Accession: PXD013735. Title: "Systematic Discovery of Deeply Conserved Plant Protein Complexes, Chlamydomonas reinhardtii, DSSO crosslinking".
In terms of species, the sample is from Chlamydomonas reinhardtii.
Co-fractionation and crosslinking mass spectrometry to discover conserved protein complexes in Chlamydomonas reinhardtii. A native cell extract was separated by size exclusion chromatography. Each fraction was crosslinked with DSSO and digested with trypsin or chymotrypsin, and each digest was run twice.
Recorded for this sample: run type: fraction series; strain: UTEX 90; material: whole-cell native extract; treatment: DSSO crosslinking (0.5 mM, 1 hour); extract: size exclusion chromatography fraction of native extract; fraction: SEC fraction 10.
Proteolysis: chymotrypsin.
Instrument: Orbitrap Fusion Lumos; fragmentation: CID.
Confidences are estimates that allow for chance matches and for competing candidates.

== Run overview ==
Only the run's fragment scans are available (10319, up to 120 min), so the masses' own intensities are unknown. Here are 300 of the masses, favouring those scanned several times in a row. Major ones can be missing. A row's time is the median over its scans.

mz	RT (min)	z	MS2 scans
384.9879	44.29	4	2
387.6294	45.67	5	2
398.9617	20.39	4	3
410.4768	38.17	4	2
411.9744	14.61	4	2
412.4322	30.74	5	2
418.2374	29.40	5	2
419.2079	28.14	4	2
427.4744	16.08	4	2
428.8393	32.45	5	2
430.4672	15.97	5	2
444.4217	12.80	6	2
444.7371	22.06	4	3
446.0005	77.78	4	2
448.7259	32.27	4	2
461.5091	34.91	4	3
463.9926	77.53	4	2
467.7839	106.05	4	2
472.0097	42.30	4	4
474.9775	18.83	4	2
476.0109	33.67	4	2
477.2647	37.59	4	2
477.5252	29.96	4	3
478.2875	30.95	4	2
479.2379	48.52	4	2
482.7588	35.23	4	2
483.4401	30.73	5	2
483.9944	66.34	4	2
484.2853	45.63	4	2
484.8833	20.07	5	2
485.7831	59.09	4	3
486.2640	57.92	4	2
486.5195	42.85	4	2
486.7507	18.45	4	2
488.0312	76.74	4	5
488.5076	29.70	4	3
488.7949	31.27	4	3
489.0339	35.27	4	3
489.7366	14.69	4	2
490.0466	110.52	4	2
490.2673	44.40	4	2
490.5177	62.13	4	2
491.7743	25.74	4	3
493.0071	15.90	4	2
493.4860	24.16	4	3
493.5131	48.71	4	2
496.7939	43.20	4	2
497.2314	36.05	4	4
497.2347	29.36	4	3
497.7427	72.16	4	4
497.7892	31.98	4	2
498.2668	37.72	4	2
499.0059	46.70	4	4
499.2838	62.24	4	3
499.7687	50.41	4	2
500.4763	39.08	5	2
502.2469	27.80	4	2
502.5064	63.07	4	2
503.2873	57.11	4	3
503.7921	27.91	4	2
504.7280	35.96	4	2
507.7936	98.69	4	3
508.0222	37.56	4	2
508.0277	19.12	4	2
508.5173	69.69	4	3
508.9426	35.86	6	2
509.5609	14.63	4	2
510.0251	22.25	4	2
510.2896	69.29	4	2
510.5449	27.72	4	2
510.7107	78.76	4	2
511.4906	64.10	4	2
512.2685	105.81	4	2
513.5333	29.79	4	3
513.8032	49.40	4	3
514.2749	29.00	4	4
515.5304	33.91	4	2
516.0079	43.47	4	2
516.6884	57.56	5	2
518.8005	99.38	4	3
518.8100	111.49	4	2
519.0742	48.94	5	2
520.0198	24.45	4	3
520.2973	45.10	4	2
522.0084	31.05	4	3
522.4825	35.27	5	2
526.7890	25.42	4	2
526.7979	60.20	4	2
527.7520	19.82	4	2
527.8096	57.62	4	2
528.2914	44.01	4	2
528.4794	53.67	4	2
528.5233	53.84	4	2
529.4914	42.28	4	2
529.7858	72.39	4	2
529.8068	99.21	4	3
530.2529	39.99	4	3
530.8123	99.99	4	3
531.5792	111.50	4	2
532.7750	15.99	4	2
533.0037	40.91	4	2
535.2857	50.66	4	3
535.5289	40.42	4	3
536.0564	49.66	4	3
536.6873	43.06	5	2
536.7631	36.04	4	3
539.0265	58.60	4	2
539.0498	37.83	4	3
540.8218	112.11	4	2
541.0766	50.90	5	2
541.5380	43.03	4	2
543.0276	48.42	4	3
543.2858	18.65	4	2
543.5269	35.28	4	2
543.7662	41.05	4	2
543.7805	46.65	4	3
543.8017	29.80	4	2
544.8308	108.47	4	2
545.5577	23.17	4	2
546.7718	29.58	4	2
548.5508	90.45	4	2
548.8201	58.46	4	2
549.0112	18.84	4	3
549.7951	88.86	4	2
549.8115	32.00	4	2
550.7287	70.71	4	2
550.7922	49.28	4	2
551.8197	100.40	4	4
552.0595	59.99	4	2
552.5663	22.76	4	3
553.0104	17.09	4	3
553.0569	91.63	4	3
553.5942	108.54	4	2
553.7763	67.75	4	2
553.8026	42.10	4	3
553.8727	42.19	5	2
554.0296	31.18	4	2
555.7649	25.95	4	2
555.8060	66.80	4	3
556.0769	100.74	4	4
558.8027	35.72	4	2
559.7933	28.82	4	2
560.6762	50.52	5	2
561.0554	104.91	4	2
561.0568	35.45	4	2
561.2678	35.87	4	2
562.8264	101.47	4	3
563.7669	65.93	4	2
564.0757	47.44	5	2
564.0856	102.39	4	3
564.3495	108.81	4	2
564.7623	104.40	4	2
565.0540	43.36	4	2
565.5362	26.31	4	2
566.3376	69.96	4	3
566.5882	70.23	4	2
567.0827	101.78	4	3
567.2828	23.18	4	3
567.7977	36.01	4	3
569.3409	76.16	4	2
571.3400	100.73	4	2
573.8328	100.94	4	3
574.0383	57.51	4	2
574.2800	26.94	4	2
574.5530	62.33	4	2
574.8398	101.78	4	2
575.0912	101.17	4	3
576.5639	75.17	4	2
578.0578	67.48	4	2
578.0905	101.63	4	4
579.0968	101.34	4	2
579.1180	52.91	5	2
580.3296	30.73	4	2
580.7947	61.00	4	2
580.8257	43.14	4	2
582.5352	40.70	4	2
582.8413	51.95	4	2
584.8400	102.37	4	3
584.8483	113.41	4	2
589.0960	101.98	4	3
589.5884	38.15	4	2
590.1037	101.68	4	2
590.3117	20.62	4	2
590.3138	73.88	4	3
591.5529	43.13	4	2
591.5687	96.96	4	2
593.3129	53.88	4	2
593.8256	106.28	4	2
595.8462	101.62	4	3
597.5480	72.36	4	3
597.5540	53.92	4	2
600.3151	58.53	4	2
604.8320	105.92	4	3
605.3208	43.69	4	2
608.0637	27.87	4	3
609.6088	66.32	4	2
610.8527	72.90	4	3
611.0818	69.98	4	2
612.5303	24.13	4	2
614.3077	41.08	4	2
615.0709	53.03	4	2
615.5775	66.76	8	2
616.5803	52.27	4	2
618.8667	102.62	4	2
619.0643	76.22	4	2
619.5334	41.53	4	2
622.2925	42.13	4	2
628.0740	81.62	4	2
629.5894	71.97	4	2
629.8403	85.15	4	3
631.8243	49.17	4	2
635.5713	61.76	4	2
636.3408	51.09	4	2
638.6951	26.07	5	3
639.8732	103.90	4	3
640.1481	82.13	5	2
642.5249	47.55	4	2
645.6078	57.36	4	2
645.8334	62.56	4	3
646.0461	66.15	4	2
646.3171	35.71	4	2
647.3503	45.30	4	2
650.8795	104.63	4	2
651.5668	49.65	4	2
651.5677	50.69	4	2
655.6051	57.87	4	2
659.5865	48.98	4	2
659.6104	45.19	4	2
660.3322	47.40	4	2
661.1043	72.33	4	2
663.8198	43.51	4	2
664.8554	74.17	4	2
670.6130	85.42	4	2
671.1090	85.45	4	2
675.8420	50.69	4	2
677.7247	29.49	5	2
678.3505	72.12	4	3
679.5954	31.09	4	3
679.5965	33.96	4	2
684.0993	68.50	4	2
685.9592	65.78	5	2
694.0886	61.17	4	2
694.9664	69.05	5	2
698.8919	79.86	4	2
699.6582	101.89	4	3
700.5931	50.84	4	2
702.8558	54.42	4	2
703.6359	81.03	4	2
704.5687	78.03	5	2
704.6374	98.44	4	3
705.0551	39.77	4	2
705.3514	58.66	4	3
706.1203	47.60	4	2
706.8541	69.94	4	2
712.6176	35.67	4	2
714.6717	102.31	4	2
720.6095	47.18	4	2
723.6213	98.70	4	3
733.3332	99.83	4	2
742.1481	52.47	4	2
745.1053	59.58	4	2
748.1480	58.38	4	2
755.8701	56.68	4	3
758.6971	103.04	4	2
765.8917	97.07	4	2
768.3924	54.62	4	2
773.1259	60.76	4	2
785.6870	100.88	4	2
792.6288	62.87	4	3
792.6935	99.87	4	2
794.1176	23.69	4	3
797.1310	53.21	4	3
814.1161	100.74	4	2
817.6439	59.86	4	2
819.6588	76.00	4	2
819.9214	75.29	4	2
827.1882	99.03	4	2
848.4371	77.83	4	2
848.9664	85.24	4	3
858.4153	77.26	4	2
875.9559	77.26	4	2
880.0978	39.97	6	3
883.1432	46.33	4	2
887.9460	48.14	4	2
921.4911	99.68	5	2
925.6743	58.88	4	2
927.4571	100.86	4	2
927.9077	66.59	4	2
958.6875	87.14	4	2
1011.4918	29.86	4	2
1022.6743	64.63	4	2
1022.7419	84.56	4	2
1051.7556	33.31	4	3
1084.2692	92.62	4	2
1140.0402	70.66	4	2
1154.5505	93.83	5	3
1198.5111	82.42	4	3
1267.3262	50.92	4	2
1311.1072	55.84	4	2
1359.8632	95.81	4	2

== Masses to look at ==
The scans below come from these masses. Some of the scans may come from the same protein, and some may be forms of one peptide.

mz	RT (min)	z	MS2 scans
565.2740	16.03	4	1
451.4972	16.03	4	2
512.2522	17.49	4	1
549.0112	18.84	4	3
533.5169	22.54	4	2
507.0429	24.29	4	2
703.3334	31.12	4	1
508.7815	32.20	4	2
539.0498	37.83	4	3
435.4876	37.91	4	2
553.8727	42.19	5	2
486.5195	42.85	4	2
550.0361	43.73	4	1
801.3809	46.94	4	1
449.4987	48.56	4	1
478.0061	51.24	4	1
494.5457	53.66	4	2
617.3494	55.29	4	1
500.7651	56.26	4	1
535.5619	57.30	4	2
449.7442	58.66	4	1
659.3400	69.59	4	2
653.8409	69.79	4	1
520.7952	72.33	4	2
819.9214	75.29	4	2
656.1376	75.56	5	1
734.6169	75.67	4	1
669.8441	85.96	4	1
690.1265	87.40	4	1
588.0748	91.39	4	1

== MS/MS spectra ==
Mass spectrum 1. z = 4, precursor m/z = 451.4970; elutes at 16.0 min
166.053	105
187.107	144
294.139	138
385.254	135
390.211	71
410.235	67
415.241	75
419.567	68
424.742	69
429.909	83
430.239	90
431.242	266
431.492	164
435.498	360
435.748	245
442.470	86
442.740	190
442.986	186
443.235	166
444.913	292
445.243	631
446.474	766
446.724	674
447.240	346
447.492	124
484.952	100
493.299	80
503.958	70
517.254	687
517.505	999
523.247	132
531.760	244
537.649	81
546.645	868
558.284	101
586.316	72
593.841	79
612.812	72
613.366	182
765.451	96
Rank 1: SNKGLIKPIVQHHGQM[Oxidation] (0.55)
Fragment matches: 546.645 -> b15 3+, 435.498 -> p-CH4SO 4+, 447.240 -> p-NH3 4+, 435.748 -> p-CH4SO 4+ 13C, 531.760 -> y9 2+, 613.366 -> b6, 523.247 -> y9-NH3 2+, 447.492 -> p-NH3 4+ 13C, 166.053 -> y1, 484.952 -> b13 3+, 503.958 -> b14 3+

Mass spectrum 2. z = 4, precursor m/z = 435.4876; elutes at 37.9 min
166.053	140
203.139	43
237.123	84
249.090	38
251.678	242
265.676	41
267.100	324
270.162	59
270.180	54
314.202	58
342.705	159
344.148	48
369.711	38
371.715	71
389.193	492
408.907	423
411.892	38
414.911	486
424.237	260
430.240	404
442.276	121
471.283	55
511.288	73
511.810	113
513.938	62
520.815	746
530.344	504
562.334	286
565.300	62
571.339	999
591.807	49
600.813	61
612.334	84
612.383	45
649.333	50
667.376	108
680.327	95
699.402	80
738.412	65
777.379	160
Rank 1: AKPLEPKWAM[Oxidation]EPGRL (0.55)
Fragment matches: 442.276 -> y4, 513.938 -> y13 3+, 600.813 -> y10 2+, 270.162 -> b5 2+, 649.333 -> b11 2+, 591.807 -> y10-H2O 2+

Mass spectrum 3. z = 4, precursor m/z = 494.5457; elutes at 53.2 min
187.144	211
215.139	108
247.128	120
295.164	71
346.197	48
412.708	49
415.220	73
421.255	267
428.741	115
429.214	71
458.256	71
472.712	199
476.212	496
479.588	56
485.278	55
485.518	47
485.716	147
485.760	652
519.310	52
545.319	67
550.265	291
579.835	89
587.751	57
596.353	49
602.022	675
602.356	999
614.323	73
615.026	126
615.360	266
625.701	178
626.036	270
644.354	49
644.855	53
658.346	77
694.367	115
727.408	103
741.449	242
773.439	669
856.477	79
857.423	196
Rank 1: not identified

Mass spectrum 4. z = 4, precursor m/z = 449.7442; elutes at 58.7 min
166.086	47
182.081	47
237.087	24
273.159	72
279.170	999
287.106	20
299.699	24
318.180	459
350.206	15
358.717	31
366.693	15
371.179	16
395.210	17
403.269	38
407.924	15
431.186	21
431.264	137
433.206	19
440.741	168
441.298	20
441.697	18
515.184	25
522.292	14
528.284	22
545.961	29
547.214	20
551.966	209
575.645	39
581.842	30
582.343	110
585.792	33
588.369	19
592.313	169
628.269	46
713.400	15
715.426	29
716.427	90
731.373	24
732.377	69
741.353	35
Rank 1: AALKELGVKLPEDEHF (0.70)
Fragment matches: 551.966 -> y14 3+, 166.086 -> y1, 575.645 -> y15 3+, 585.792 -> y10 2+, 547.214 -> y4

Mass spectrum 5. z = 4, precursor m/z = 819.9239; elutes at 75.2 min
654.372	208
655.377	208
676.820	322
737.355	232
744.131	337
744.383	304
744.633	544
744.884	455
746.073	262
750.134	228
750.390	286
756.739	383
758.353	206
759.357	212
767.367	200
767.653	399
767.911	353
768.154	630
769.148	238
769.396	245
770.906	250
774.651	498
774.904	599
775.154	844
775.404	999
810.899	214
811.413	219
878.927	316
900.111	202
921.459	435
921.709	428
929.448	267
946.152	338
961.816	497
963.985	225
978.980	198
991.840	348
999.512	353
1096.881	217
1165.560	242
Rank 1: GFVHFEDQAAADRAIQTVNQKEIEGKIVY (0.90)
Fragment matches: 744.633 -> y26 4+ 13C2, 961.816 -> b26 3+, 744.884 -> y26 4+ 13C3, 999.512 -> b27 3+, 991.840 -> y26 3+, 946.152 -> y25 3+, 744.131 -> y26 4+, 878.927 -> b16 2+, 744.383 -> y26 4+ 13C, 929.448 -> b17 2+, 758.353 -> b14 2+, 900.111 -> b24 3+, 978.980 -> b18 2+

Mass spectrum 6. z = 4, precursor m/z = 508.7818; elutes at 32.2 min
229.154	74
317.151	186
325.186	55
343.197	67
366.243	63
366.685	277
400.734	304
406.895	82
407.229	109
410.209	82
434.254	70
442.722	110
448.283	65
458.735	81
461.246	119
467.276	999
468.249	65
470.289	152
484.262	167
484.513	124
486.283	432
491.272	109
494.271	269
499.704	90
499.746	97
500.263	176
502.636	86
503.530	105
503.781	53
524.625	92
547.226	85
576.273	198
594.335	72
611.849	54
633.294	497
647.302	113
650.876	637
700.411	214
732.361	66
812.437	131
Rank 1: AAKVSISKEATTIVGDGRTQ (0.90)
Fragment matches: 467.276 -> b14 3+, 650.876 -> b13 2+, 633.294 -> y6, 486.283 -> b15 3+, 366.685 -> y7 2+, 700.411 -> b14 2+, 576.273 -> y5, 317.151 -> y6 2+, 461.246 -> y4, 524.625 -> b16 3+, 594.335 -> b12 2+, 434.254 -> b13 3+, 732.361 -> y7

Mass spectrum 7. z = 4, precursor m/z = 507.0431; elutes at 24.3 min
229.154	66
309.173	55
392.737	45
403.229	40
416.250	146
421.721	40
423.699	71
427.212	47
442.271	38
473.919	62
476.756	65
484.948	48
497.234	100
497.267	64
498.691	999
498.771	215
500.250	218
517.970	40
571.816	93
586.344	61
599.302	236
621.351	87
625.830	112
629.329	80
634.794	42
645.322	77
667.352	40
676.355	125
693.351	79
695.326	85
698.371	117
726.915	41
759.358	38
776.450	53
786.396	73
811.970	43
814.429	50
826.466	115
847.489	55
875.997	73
Rank 1: SARLKEVVGVRAADVAAGKQ (0.90)
Fragment matches: 571.816 -> y12 2+, 621.351 -> y13 2+, 875.997 -> b18 2+, 847.489 -> b17 2+, 776.450 -> b15 2+, 484.948 -> b14 3+, 392.737 -> b7 2+, 811.970 -> b16 2+, 726.915 -> b14 2+, 517.970 -> b15 3+, 403.229 -> y4, 442.271 -> b8 2+

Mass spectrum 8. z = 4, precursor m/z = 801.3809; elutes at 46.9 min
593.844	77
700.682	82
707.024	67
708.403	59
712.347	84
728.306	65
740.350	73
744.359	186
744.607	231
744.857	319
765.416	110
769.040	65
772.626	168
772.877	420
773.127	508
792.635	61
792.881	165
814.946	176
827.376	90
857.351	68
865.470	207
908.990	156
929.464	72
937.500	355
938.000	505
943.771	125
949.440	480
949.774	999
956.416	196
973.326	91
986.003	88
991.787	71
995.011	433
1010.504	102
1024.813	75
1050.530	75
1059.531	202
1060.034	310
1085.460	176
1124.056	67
Rank 1: DIKPEEDEEEDGSTVDLDAQRRGKC[Carbamidomethyl]VVL (0.90)
Fragment matches: 949.774 -> y25 3+ 13C, 773.127 -> y27 4+ 13C2, 938.000 -> y17 2+ 13C, 949.440 -> y25 3+, 995.011 -> y18 2+, 772.877 -> y27 4+ 13C, 937.500 -> y17 2+, 744.857 -> y26 4+ 13C2, 1060.034 -> y19 2+ 13C, 744.607 -> y26 4+ 13C, 865.470 -> y15 2+, 1059.531 -> y19 2+, 956.416 -> b8, 744.359 -> y26 4+, 814.946 -> y14 2+, 1085.460 -> b9, 772.626 -> y27 4+, 908.990 -> y16 2+, 765.416 -> y13 2+, 827.376 -> b7, 986.003 -> y18-H2O 2+, 712.347 -> b6, 593.844 -> y10 2+, 1050.530 -> y19-H2O 2+, 1124.056 -> y20 2+

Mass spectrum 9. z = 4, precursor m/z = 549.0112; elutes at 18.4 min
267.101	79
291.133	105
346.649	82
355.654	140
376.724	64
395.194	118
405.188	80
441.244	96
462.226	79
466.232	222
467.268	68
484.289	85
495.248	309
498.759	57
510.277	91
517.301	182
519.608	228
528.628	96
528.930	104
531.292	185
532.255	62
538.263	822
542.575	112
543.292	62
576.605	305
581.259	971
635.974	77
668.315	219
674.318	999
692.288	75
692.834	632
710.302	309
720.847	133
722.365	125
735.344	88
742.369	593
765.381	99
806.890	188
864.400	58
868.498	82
Rank 1: TADAAAAC[Carbamidomethyl]KRPAAEVEDAKTM[Oxidation] (0.90)
Fragment matches: 674.318 -> y19 3+, 581.259 -> y5, 538.263 -> b16 3+, 692.834 -> b14 2+, 742.369 -> b15 2+, 710.302 -> y6, 495.248 -> b15 3+, 576.605 -> b17 3+, 466.232 -> y4, 806.890 -> b16 2+, 355.654 -> y6 2+, 722.365 -> y13-H2O 2+, 395.194 -> y3, 291.133 -> y5 2+, 346.649 -> y6-H2O 2+, 405.188 -> y7 2+, 267.101 -> y2, 462.226 -> b14 3+, 635.974 -> y18 3+, 692.288 -> y6-H2O, 864.400 -> b17 2+

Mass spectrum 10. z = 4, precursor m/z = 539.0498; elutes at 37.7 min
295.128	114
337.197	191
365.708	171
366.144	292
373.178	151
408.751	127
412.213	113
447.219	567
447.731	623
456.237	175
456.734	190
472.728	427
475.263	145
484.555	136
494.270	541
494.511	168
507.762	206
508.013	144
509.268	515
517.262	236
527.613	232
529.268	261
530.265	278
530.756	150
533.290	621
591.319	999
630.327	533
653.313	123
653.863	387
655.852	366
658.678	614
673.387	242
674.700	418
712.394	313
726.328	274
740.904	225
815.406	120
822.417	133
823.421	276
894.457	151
Rank 1: AKNPGSGPRFVAGAIGPTNKTL (0.60)
Fragment matches: 494.270 -> b16 3+, 674.700 -> b21 3+, 655.852 -> b14 2+, 712.394 -> b15 2+, 673.387 -> y6, 740.904 -> b16 2+, 337.197 -> y6 2+, 365.708 -> y7 2+, 475.263 -> b15 3+

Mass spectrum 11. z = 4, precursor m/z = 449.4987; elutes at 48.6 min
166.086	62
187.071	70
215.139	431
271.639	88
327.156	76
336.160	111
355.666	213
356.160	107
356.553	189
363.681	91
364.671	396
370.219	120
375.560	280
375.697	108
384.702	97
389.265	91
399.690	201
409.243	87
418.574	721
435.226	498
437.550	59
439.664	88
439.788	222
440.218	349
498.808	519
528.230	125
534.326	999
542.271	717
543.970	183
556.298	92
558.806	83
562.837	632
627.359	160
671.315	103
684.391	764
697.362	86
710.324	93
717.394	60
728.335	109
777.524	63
Rank 1: AVVRVRPAFAGEGRYF (0.90)
Fragment matches: 534.326 -> b10 2+, 418.574 -> b12 3+, 542.271 -> y4, 562.837 -> b11 2+, 498.808 -> b9 2+, 364.671 -> y6 2+, 375.560 -> b11 3+, 355.666 -> y6-H2O 2+, 356.553 -> b10 3+, 543.970 -> b15 3+, 627.359 -> b12 2+, 336.160 -> y5 2+, 728.335 -> y6, 356.160 -> y6-NH3 2+, 671.315 -> y5, 710.324 -> y6-H2O, 271.639 -> y4 2+, 327.156 -> y5-H2O 2+, 187.071 -> internal GE, 166.086 -> y1

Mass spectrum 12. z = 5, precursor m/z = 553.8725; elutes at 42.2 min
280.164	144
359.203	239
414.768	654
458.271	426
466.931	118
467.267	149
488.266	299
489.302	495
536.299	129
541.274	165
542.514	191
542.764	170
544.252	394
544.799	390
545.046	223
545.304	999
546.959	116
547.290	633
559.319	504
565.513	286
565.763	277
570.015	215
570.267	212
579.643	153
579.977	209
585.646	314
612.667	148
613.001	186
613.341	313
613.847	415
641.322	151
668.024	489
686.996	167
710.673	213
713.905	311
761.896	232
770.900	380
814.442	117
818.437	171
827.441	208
Rank 1: unidentified

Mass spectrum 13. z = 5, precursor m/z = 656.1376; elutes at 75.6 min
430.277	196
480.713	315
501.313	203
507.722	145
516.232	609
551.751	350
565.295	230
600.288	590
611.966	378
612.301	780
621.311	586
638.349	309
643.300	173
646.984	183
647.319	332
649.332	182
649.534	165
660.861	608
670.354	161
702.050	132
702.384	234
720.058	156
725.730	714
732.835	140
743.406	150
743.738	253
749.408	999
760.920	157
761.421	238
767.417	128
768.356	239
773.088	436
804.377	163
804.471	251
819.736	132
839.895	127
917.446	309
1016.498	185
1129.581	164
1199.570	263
Rank 1: GFVHFEDQAAADRAIQTVNQKEIEGKIVY (0.60)
Fragment matches: 749.408 -> y20 3+, 725.730 -> y19 3+, 516.232 -> b9 2+, 660.861 -> y11 2+, 773.088 -> y21 3+, 551.751 -> b10 2+, 480.713 -> b8 2+, 761.421 -> y13 2+ 13C, 702.384 -> y18 3+ 13C, 760.920 -> y13 2+, 507.722 -> b9-NH3 2+, 702.050 -> y18 3+

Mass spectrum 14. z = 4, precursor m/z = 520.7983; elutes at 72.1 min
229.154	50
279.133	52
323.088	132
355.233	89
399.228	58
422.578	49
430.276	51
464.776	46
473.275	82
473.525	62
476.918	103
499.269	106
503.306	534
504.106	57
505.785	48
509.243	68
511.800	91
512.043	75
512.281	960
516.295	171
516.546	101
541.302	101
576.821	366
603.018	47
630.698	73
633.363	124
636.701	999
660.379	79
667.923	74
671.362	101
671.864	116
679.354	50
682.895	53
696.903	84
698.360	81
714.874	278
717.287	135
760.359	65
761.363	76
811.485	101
Rank 1: TATNTVKVIAADIAAGKSIVH (0.90)
Fragment matches: 636.701 -> y19 3+, 576.821 -> y12 2+, 516.295 -> p-H2O 4+, 633.363 -> y13 2+, 541.302 -> y11 2+, 516.546 -> p-NH3 4+, 355.233 -> internal VIAA, 660.379 -> y20 3+, 399.228 -> b8-H2O 2+, 682.895 -> y14 2+, 422.578 -> y13 3+, 505.785 -> y10 2+, 603.018 -> y18 3+, 464.776 -> b9 2+

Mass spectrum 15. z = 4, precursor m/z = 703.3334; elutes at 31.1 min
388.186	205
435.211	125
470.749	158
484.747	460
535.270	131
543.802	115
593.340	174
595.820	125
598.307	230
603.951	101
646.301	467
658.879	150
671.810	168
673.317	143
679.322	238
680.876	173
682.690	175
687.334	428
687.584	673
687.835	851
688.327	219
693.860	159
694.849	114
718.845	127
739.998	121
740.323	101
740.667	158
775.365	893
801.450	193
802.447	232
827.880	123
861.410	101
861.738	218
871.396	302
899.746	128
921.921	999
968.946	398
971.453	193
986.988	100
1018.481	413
Rank 1: LDKVHM[Oxidation]EVTSAM[Oxidation]PHEAQVPEC[Carbamidomethyl]EKL (0.90)
Fragment matches: 921.921 -> y16 2+, 775.365 -> y6, 687.835 -> p-CH4SO 4+ 13C2, 687.584 -> p-CH4SO 4+ 13C, 646.301 -> b17 3+, 484.747 -> b8 2+, 687.334 -> p-CH4SO 4+, 1018.481 -> b18 2+, 968.946 -> b17 2+, 871.396 -> y15 2+, 679.322 -> b18 3+, 861.738 -> y22 3+ 13C, 388.186 -> y6 2+, 971.453 -> y17 2+, 593.340 -> b5, 535.270 -> b9 2+, 899.746 -> y23 3+, 718.845 -> y12 2+, 435.211 -> b7 2+, 827.880 -> y14 2+, 739.998 -> y19 3+, 861.410 -> y22 3+

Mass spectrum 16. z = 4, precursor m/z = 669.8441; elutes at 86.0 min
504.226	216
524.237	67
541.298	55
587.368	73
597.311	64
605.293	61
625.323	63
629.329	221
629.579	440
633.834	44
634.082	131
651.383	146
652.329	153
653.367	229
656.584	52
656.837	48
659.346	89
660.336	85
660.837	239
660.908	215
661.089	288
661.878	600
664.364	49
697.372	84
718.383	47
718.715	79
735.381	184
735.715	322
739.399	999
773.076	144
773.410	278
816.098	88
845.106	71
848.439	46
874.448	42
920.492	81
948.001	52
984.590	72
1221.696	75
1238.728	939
Rank 1: no confident match

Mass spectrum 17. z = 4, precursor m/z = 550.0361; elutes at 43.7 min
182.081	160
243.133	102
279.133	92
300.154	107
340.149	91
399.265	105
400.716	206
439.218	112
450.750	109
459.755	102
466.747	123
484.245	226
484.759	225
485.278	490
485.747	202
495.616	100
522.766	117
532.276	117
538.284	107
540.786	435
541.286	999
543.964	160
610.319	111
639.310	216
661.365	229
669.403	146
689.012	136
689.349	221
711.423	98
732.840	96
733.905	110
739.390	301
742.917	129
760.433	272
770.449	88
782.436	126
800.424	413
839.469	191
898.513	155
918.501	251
Rank 1: not identified

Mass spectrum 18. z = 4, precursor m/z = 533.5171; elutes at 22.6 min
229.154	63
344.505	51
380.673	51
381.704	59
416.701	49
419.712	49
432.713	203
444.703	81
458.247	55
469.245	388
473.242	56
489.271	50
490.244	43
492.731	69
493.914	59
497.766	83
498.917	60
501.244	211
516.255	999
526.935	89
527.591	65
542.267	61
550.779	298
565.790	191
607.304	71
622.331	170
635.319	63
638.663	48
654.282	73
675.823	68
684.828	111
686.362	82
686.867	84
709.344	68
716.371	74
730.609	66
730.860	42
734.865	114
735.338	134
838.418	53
Rank 1: AM[Oxidation]RQQEQLVPGDNGRM[Oxidation]RL (0.90)
Fragment matches: 516.255 -> y9 2+, 550.779 -> b9 2+, 501.244 -> b8 2+, 565.790 -> y10 2+, 622.331 -> y11 2+, 686.867 -> y12 2+ 13C, 686.362 -> y12 2+, 444.703 -> b7 2+, 492.731 -> b8-NH3 2+, 542.267 -> b9-NH3 2+, 381.704 -> y6 2+, 344.505 -> y9 3+, 380.673 -> b6 2+

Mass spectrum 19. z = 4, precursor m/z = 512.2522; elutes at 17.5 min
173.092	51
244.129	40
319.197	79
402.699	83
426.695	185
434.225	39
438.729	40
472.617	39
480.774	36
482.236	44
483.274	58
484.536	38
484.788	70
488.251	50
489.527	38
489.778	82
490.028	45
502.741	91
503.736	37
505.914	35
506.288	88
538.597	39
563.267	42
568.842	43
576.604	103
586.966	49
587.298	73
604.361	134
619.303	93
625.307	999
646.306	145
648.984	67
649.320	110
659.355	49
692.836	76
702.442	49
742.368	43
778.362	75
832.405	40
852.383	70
Compared with scan 9, the neutral mass is about 147.04 Da lighter. The peaks in common include that scan's b14 2+, b15 2+ and b17 3+. Shifted by that mass, divided by the ion's charge: scan 9's y4 to 319.197 (y3 here), y5 to 434.225 (y4 here), y6 to 563.267 (y5 here), y18 3+ to 586.966 (y17 3+ here), y19 3+ to 625.307 (y18 3+ here).
Rank 1: TADAAAAC[Carbamidomethyl]KRPAAEVEDAKT (0.90)
Fragment matches: 625.307 -> y18 3+, 649.320 -> y19 3+ 13C, 576.604 -> b17 3+, 619.303 -> b13-H2O 2+, 319.197 -> y3, 692.836 -> b14 2+, 587.298 -> y17 3+ 13C, 648.984 -> y19 3+, 173.092 -> b2, 586.966 -> y17 3+, 742.368 -> b15 2+, 563.267 -> y5, 434.225 -> y4

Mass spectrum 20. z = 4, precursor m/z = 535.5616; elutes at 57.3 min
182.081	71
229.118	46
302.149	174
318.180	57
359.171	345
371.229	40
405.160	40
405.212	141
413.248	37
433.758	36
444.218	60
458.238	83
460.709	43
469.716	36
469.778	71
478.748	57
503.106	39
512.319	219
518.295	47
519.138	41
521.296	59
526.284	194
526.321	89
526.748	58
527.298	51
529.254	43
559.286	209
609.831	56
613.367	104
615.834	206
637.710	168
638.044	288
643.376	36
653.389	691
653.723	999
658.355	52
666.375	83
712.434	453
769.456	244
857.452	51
Rank 1: VEIKAPGIIARQSVREPLY (0.60)
Fragment matches: 653.723 -> b18 3+ 13C, 653.389 -> b18 3+, 638.044 -> y17 3+ 13C, 637.710 -> y17 3+, 666.375 -> y11 2+, 182.081 -> y1, 609.831 -> y10 2+, 229.118 -> b2

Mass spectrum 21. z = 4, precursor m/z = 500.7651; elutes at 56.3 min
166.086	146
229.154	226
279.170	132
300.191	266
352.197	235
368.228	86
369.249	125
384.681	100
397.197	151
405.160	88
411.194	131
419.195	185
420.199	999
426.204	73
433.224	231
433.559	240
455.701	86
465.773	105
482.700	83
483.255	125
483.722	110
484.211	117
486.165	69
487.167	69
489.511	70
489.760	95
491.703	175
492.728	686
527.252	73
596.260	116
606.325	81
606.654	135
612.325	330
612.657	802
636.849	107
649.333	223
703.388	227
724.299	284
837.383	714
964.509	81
Rank 1: AKPLEPKWAM[Oxidation]EPGRLNF (0.60)
Fragment matches: 612.325 -> b16 3+, 433.559 -> b11 3+ 13C, 352.197 -> y6 2+, 433.224 -> b11 3+, 703.388 -> y6, 649.333 -> b11 2+, 166.086 -> y1

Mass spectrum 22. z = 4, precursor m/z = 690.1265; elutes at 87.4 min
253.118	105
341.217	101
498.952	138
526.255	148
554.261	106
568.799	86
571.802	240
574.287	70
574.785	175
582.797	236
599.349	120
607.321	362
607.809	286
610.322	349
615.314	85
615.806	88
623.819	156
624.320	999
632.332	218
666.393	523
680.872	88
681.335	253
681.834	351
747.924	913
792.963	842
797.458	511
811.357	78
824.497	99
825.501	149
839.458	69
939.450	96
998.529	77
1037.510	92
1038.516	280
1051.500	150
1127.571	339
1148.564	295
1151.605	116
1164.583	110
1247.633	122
Rank 1: TAVHDAILDDLVYPTEIVGKRIRY (0.60)
Fragment matches: 747.924 -> y12 2+, 666.393 -> y11 2+, 797.458 -> y13 2+, 582.797 -> b11 2+, 632.332 -> b12 2+, 1051.500 -> b10, 526.255 -> b10 2+, 498.952 -> y12 3+, 1164.583 -> b11

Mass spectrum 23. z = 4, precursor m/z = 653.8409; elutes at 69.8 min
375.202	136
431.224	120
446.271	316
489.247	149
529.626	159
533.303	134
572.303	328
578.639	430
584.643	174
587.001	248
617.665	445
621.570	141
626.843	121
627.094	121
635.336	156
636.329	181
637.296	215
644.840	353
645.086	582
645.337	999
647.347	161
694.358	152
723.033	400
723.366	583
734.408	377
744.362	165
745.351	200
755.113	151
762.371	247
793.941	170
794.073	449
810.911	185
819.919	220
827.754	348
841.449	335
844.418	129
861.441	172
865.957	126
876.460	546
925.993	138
Rank 1: FSDKGM[Oxidation]RLPVFVSGTIVDNSGRTL (0.90)
Fragment matches: 723.366 -> b20 3+ 13C, 876.460 -> b16 2+, 794.073 -> b22 3+, 617.665 -> b17 3+, 723.033 -> b20 3+, 827.754 -> b23 3+, 446.271 -> y4, 762.371 -> y7, 819.919 -> b15 2+, 745.351 -> y7-NH3, 810.911 -> b15-H2O 2+, 584.643 -> b16 3+, 861.441 -> y8, 744.362 -> y7-H2O, 647.347 -> y6, 925.993 -> b17 2+, 533.303 -> y5, 844.418 -> y8-NH3, 431.224 -> y8 2+

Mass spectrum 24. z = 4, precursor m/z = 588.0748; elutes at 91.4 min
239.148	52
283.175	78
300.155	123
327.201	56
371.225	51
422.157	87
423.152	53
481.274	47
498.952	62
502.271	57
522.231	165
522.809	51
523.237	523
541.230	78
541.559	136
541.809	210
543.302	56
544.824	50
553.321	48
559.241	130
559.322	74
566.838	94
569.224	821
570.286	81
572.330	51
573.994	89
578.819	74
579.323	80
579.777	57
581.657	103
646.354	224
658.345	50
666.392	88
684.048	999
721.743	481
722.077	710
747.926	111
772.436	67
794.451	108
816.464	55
Rank 1: DAILDDLVYPTEIVGKRIRY (0.85)
Fragment matches: 684.048 -> y17 3+, 722.077 -> y18 3+ 13C, 721.743 -> y18 3+, 646.354 -> y16 3+, 541.809 -> y18 4+ 13C, 541.559 -> y18 4+, 300.155 -> b3, 747.926 -> y12 2+, 666.392 -> y11 2+, 559.322 -> y19 4+, 498.952 -> y12 3+

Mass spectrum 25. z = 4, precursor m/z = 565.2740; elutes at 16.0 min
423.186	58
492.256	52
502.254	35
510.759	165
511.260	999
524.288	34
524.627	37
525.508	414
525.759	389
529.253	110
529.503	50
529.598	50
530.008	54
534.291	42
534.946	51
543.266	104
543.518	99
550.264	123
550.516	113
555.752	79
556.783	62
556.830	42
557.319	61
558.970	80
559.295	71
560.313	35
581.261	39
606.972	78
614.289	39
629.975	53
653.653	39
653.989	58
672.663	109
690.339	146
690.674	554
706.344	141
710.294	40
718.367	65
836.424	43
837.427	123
Rank 1: unassigned

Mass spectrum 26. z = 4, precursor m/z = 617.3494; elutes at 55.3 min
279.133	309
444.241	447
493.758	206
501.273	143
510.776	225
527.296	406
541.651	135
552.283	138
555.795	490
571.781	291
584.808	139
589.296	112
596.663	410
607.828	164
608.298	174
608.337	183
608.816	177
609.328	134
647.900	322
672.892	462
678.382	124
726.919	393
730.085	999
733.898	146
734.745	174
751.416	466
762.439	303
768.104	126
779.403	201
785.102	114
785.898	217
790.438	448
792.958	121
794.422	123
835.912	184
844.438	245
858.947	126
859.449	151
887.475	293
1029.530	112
Rank 1: ITSAKEVDVAN[Deamidated]GARKAIIIHVPY (0.70)
Fragment matches: 730.085 -> b21 3+, 751.416 -> y21 3+, 726.919 -> y13 2+, 279.133 -> y2, 762.439 -> y14 2+, 844.438 -> b8, 541.651 -> y15 3+, 785.102 -> y22 3+

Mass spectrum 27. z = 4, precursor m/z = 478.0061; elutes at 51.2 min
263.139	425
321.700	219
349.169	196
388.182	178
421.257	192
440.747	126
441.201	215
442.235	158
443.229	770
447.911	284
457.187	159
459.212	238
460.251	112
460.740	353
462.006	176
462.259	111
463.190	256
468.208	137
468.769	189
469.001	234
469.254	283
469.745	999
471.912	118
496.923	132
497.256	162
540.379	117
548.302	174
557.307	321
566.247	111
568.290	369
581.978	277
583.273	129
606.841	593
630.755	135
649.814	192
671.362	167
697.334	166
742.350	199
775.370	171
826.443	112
Rank 1: AKM[Oxidation]VIDRVPSVEM[Oxidation]VRF (0.90)
Fragment matches: 606.841 -> b11 2+, 568.290 -> y4, 557.307 -> b10 2+, 447.911 -> b12 3+, 581.978 -> b15 3+, 349.169 -> y5 2+, 421.257 -> y3, 462.006 -> p-CH4SO 4+, 548.302 -> b10-H2O 2+, 671.362 -> b12 2+, 697.334 -> y5, 497.256 -> b13 3+ 13C, 496.923 -> b13 3+, 462.259 -> p-CH4SO 4+ 13C

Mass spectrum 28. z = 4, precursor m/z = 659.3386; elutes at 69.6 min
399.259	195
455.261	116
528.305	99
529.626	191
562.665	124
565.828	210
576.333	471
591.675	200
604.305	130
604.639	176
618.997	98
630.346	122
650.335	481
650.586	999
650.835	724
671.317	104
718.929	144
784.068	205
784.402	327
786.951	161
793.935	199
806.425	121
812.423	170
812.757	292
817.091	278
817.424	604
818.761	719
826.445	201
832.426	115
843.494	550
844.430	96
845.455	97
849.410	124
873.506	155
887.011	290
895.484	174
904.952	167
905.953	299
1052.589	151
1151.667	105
Rank 1: NAVQDRFDVDIKPLPEKIDASTY (0.60)
Fragment matches: 817.424 -> y21 3+ 13C, 784.402 -> y20 3+ 13C, 817.091 -> y21 3+, 784.068 -> y20 3+, 806.425 -> b14 2+

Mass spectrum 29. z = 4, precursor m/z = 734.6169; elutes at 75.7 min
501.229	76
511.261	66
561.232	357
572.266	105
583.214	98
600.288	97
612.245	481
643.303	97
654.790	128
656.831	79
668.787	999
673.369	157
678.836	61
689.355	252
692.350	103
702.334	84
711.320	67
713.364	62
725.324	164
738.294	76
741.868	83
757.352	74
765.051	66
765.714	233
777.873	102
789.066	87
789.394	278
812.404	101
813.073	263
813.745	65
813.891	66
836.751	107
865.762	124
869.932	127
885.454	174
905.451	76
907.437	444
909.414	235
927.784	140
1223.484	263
Rank 1: GVDASAAAPVAM[Oxidation]AAIAAPGAAAAPAVEEKTTF + a sodium ion in place of a proton (+21.982 Da) (site open) (0.40)
Fragment matches: 572.266 -> b7, 812.404 -> y17 2+, 643.303 -> b8, 501.229 -> b6

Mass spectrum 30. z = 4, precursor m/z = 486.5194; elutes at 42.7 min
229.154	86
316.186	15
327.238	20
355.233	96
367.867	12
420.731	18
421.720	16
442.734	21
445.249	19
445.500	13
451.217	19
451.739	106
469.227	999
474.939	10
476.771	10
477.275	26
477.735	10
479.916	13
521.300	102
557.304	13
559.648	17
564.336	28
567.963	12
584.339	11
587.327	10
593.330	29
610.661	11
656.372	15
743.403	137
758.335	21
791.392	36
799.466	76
Rank 1: IKNLDKTIDAKALHDTF (0.90)
Fragment matches: 451.739 -> y8 2+, 521.300 -> b9 2+, 593.330 -> b16 3+, 442.734 -> y8-H2O 2+, 559.648 -> b15 3+, 567.963 -> y15 3+, 610.661 -> y16 3+, 584.339 -> b5

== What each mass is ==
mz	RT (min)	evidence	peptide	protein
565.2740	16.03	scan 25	unlabelled	-
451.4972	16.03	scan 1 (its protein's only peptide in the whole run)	SNKGLIKPIVQHHGQM[Oxidation] (uncertain)	40S ribosomal protein S25 (A8IZ36), if the peptide is right (rests on one peptide)
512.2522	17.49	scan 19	TADAAAAC[Carbamidomethyl]KRPAAEVEDAKT	h43
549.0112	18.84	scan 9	TADAAAAC[Carbamidomethyl]KRPAAEVEDAKTM[Oxidation]	h43
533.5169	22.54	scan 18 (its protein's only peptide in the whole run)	AM[Oxidation]RQQEQLVPGDNGRM[Oxidation]RL	NADH:ubiquinone reductase (non-electrogenic) (A0A2K3DS00) (rests on one peptide)
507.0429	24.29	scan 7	SARLKEVVGVRAADVAAGKQ	Uncharacterized protein (A8IW44)
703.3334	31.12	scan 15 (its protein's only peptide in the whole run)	LDKVHM[Oxidation]EVTSAM[Oxidation]PHEAQVPEC[Carbamidomethyl]EKL	Apple domain-containing protein (A0A2K3DEP4) (rests on one peptide)
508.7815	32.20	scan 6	AAKVSISKEATTIVGDGRTQ	Uncharacterized protein (A8ITH8)
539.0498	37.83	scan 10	AKNPGSGPRFVAGAIGPTNKTL (uncertain)	methionine synthase (A0A2K3DLZ7), if the peptide is right
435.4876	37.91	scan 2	AKPLEPKWAM[Oxidation]EPGRL (uncertain)	Pyrrolo-quinoline quinone repeat domain-containing protein (A0A2K3E5W3), if the peptide is right
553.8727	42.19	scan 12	unlabelled	-
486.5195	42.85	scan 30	IKNLDKTIDAKALHDTF	Polyadenylate-binding protein (A0A2K3E7A5)
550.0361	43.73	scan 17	unlabelled	-
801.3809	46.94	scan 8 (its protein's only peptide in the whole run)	DIKPEEDEEEDGSTVDLDAQRRGKC[Carbamidomethyl]VVL	AAA+ ATPase domain-containing protein (A8IIP7) (rests on one peptide)
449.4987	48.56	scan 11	AVVRVRPAFAGEGRYF	UDP-3-O-acyl-N-acetylglucosamine deacetylase (A0A2K3CSZ9)
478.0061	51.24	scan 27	AKM[Oxidation]VIDRVPSVEM[Oxidation]VRF	GSA
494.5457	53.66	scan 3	unlabelled	-
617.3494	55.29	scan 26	ITSAKEVDVAN[Deamidated]GARKAIIIHVPY (uncertain)	40S ribosomal protein S7 (A8JGI9), if the peptide is right
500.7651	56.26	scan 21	AKPLEPKWAM[Oxidation]EPGRLNF (uncertain)	Pyrrolo-quinoline quinone repeat domain-containing protein (A0A2K3E5W3), if the peptide is right
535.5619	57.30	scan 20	VEIKAPGIIARQSVREPLY (uncertain)	atpA, if the peptide is right
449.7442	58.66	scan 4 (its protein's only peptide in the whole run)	AALKELGVKLPEDEHF (uncertain)	FAD-binding domain-containing protein (A0A2K3E6F5), if the peptide is right (rests on one peptide)
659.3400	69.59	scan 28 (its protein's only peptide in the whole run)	NAVQDRFDVDIKPLPEKIDASTY (uncertain)	RNA helicase (A8JIJ1), if the peptide is right (rests on one peptide)
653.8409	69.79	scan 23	FSDKGM[Oxidation]RLPVFVSGTIVDNSGRTL	methionine synthase (A0A2K3DLZ7)
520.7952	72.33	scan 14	TATNTVKVIAADIAAGKSIVH	FAS1 domain-containing protein (A0A2K3DP33)
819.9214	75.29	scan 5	GFVHFEDQAAADRAIQTVNQKEIEGKIVY	Polyadenylate-binding protein (A0A2K3E7A5)
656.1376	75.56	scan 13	GFVHFEDQAAADRAIQTVNQKEIEGKIVY (uncertain)	Polyadenylate-binding protein (A0A2K3E7A5), if the peptide is right
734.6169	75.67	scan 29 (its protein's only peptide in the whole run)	GVDASAAAPVAM[Oxidation]AAIAAPGAAAAPAVEEKTTF with a sodium ion in place of a proton (+21.982 Da); the site is not settled (only a guess)	Uncharacterized protein (A0A2K3D0E8), if the peptide is right (rests on one peptide)
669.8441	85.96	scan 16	unlabelled	-
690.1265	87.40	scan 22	TAVHDAILDDLVYPTEIVGKRIRY (uncertain)	40S ribosomal protein S7 (A8JGI9), if the peptide is right
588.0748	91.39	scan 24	DAILDDLVYPTEIVGKRIRY	40S ribosomal protein S7 (A8JGI9)

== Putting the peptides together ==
- Scans 5 and 30: 2 peptides of Polyadenylate-binding protein (CHLRE_01g039300v5, A0A2K3E7A5). These scans cover residues 118-134 and 157-185 of its 657 residues. Scan 13 may belong here too.
- Scans 9 and 19: 2 peptides of Fe-assimilating protein 1 (h43, Q9LD42). These scans cover residues 262-282 of its 362 residues.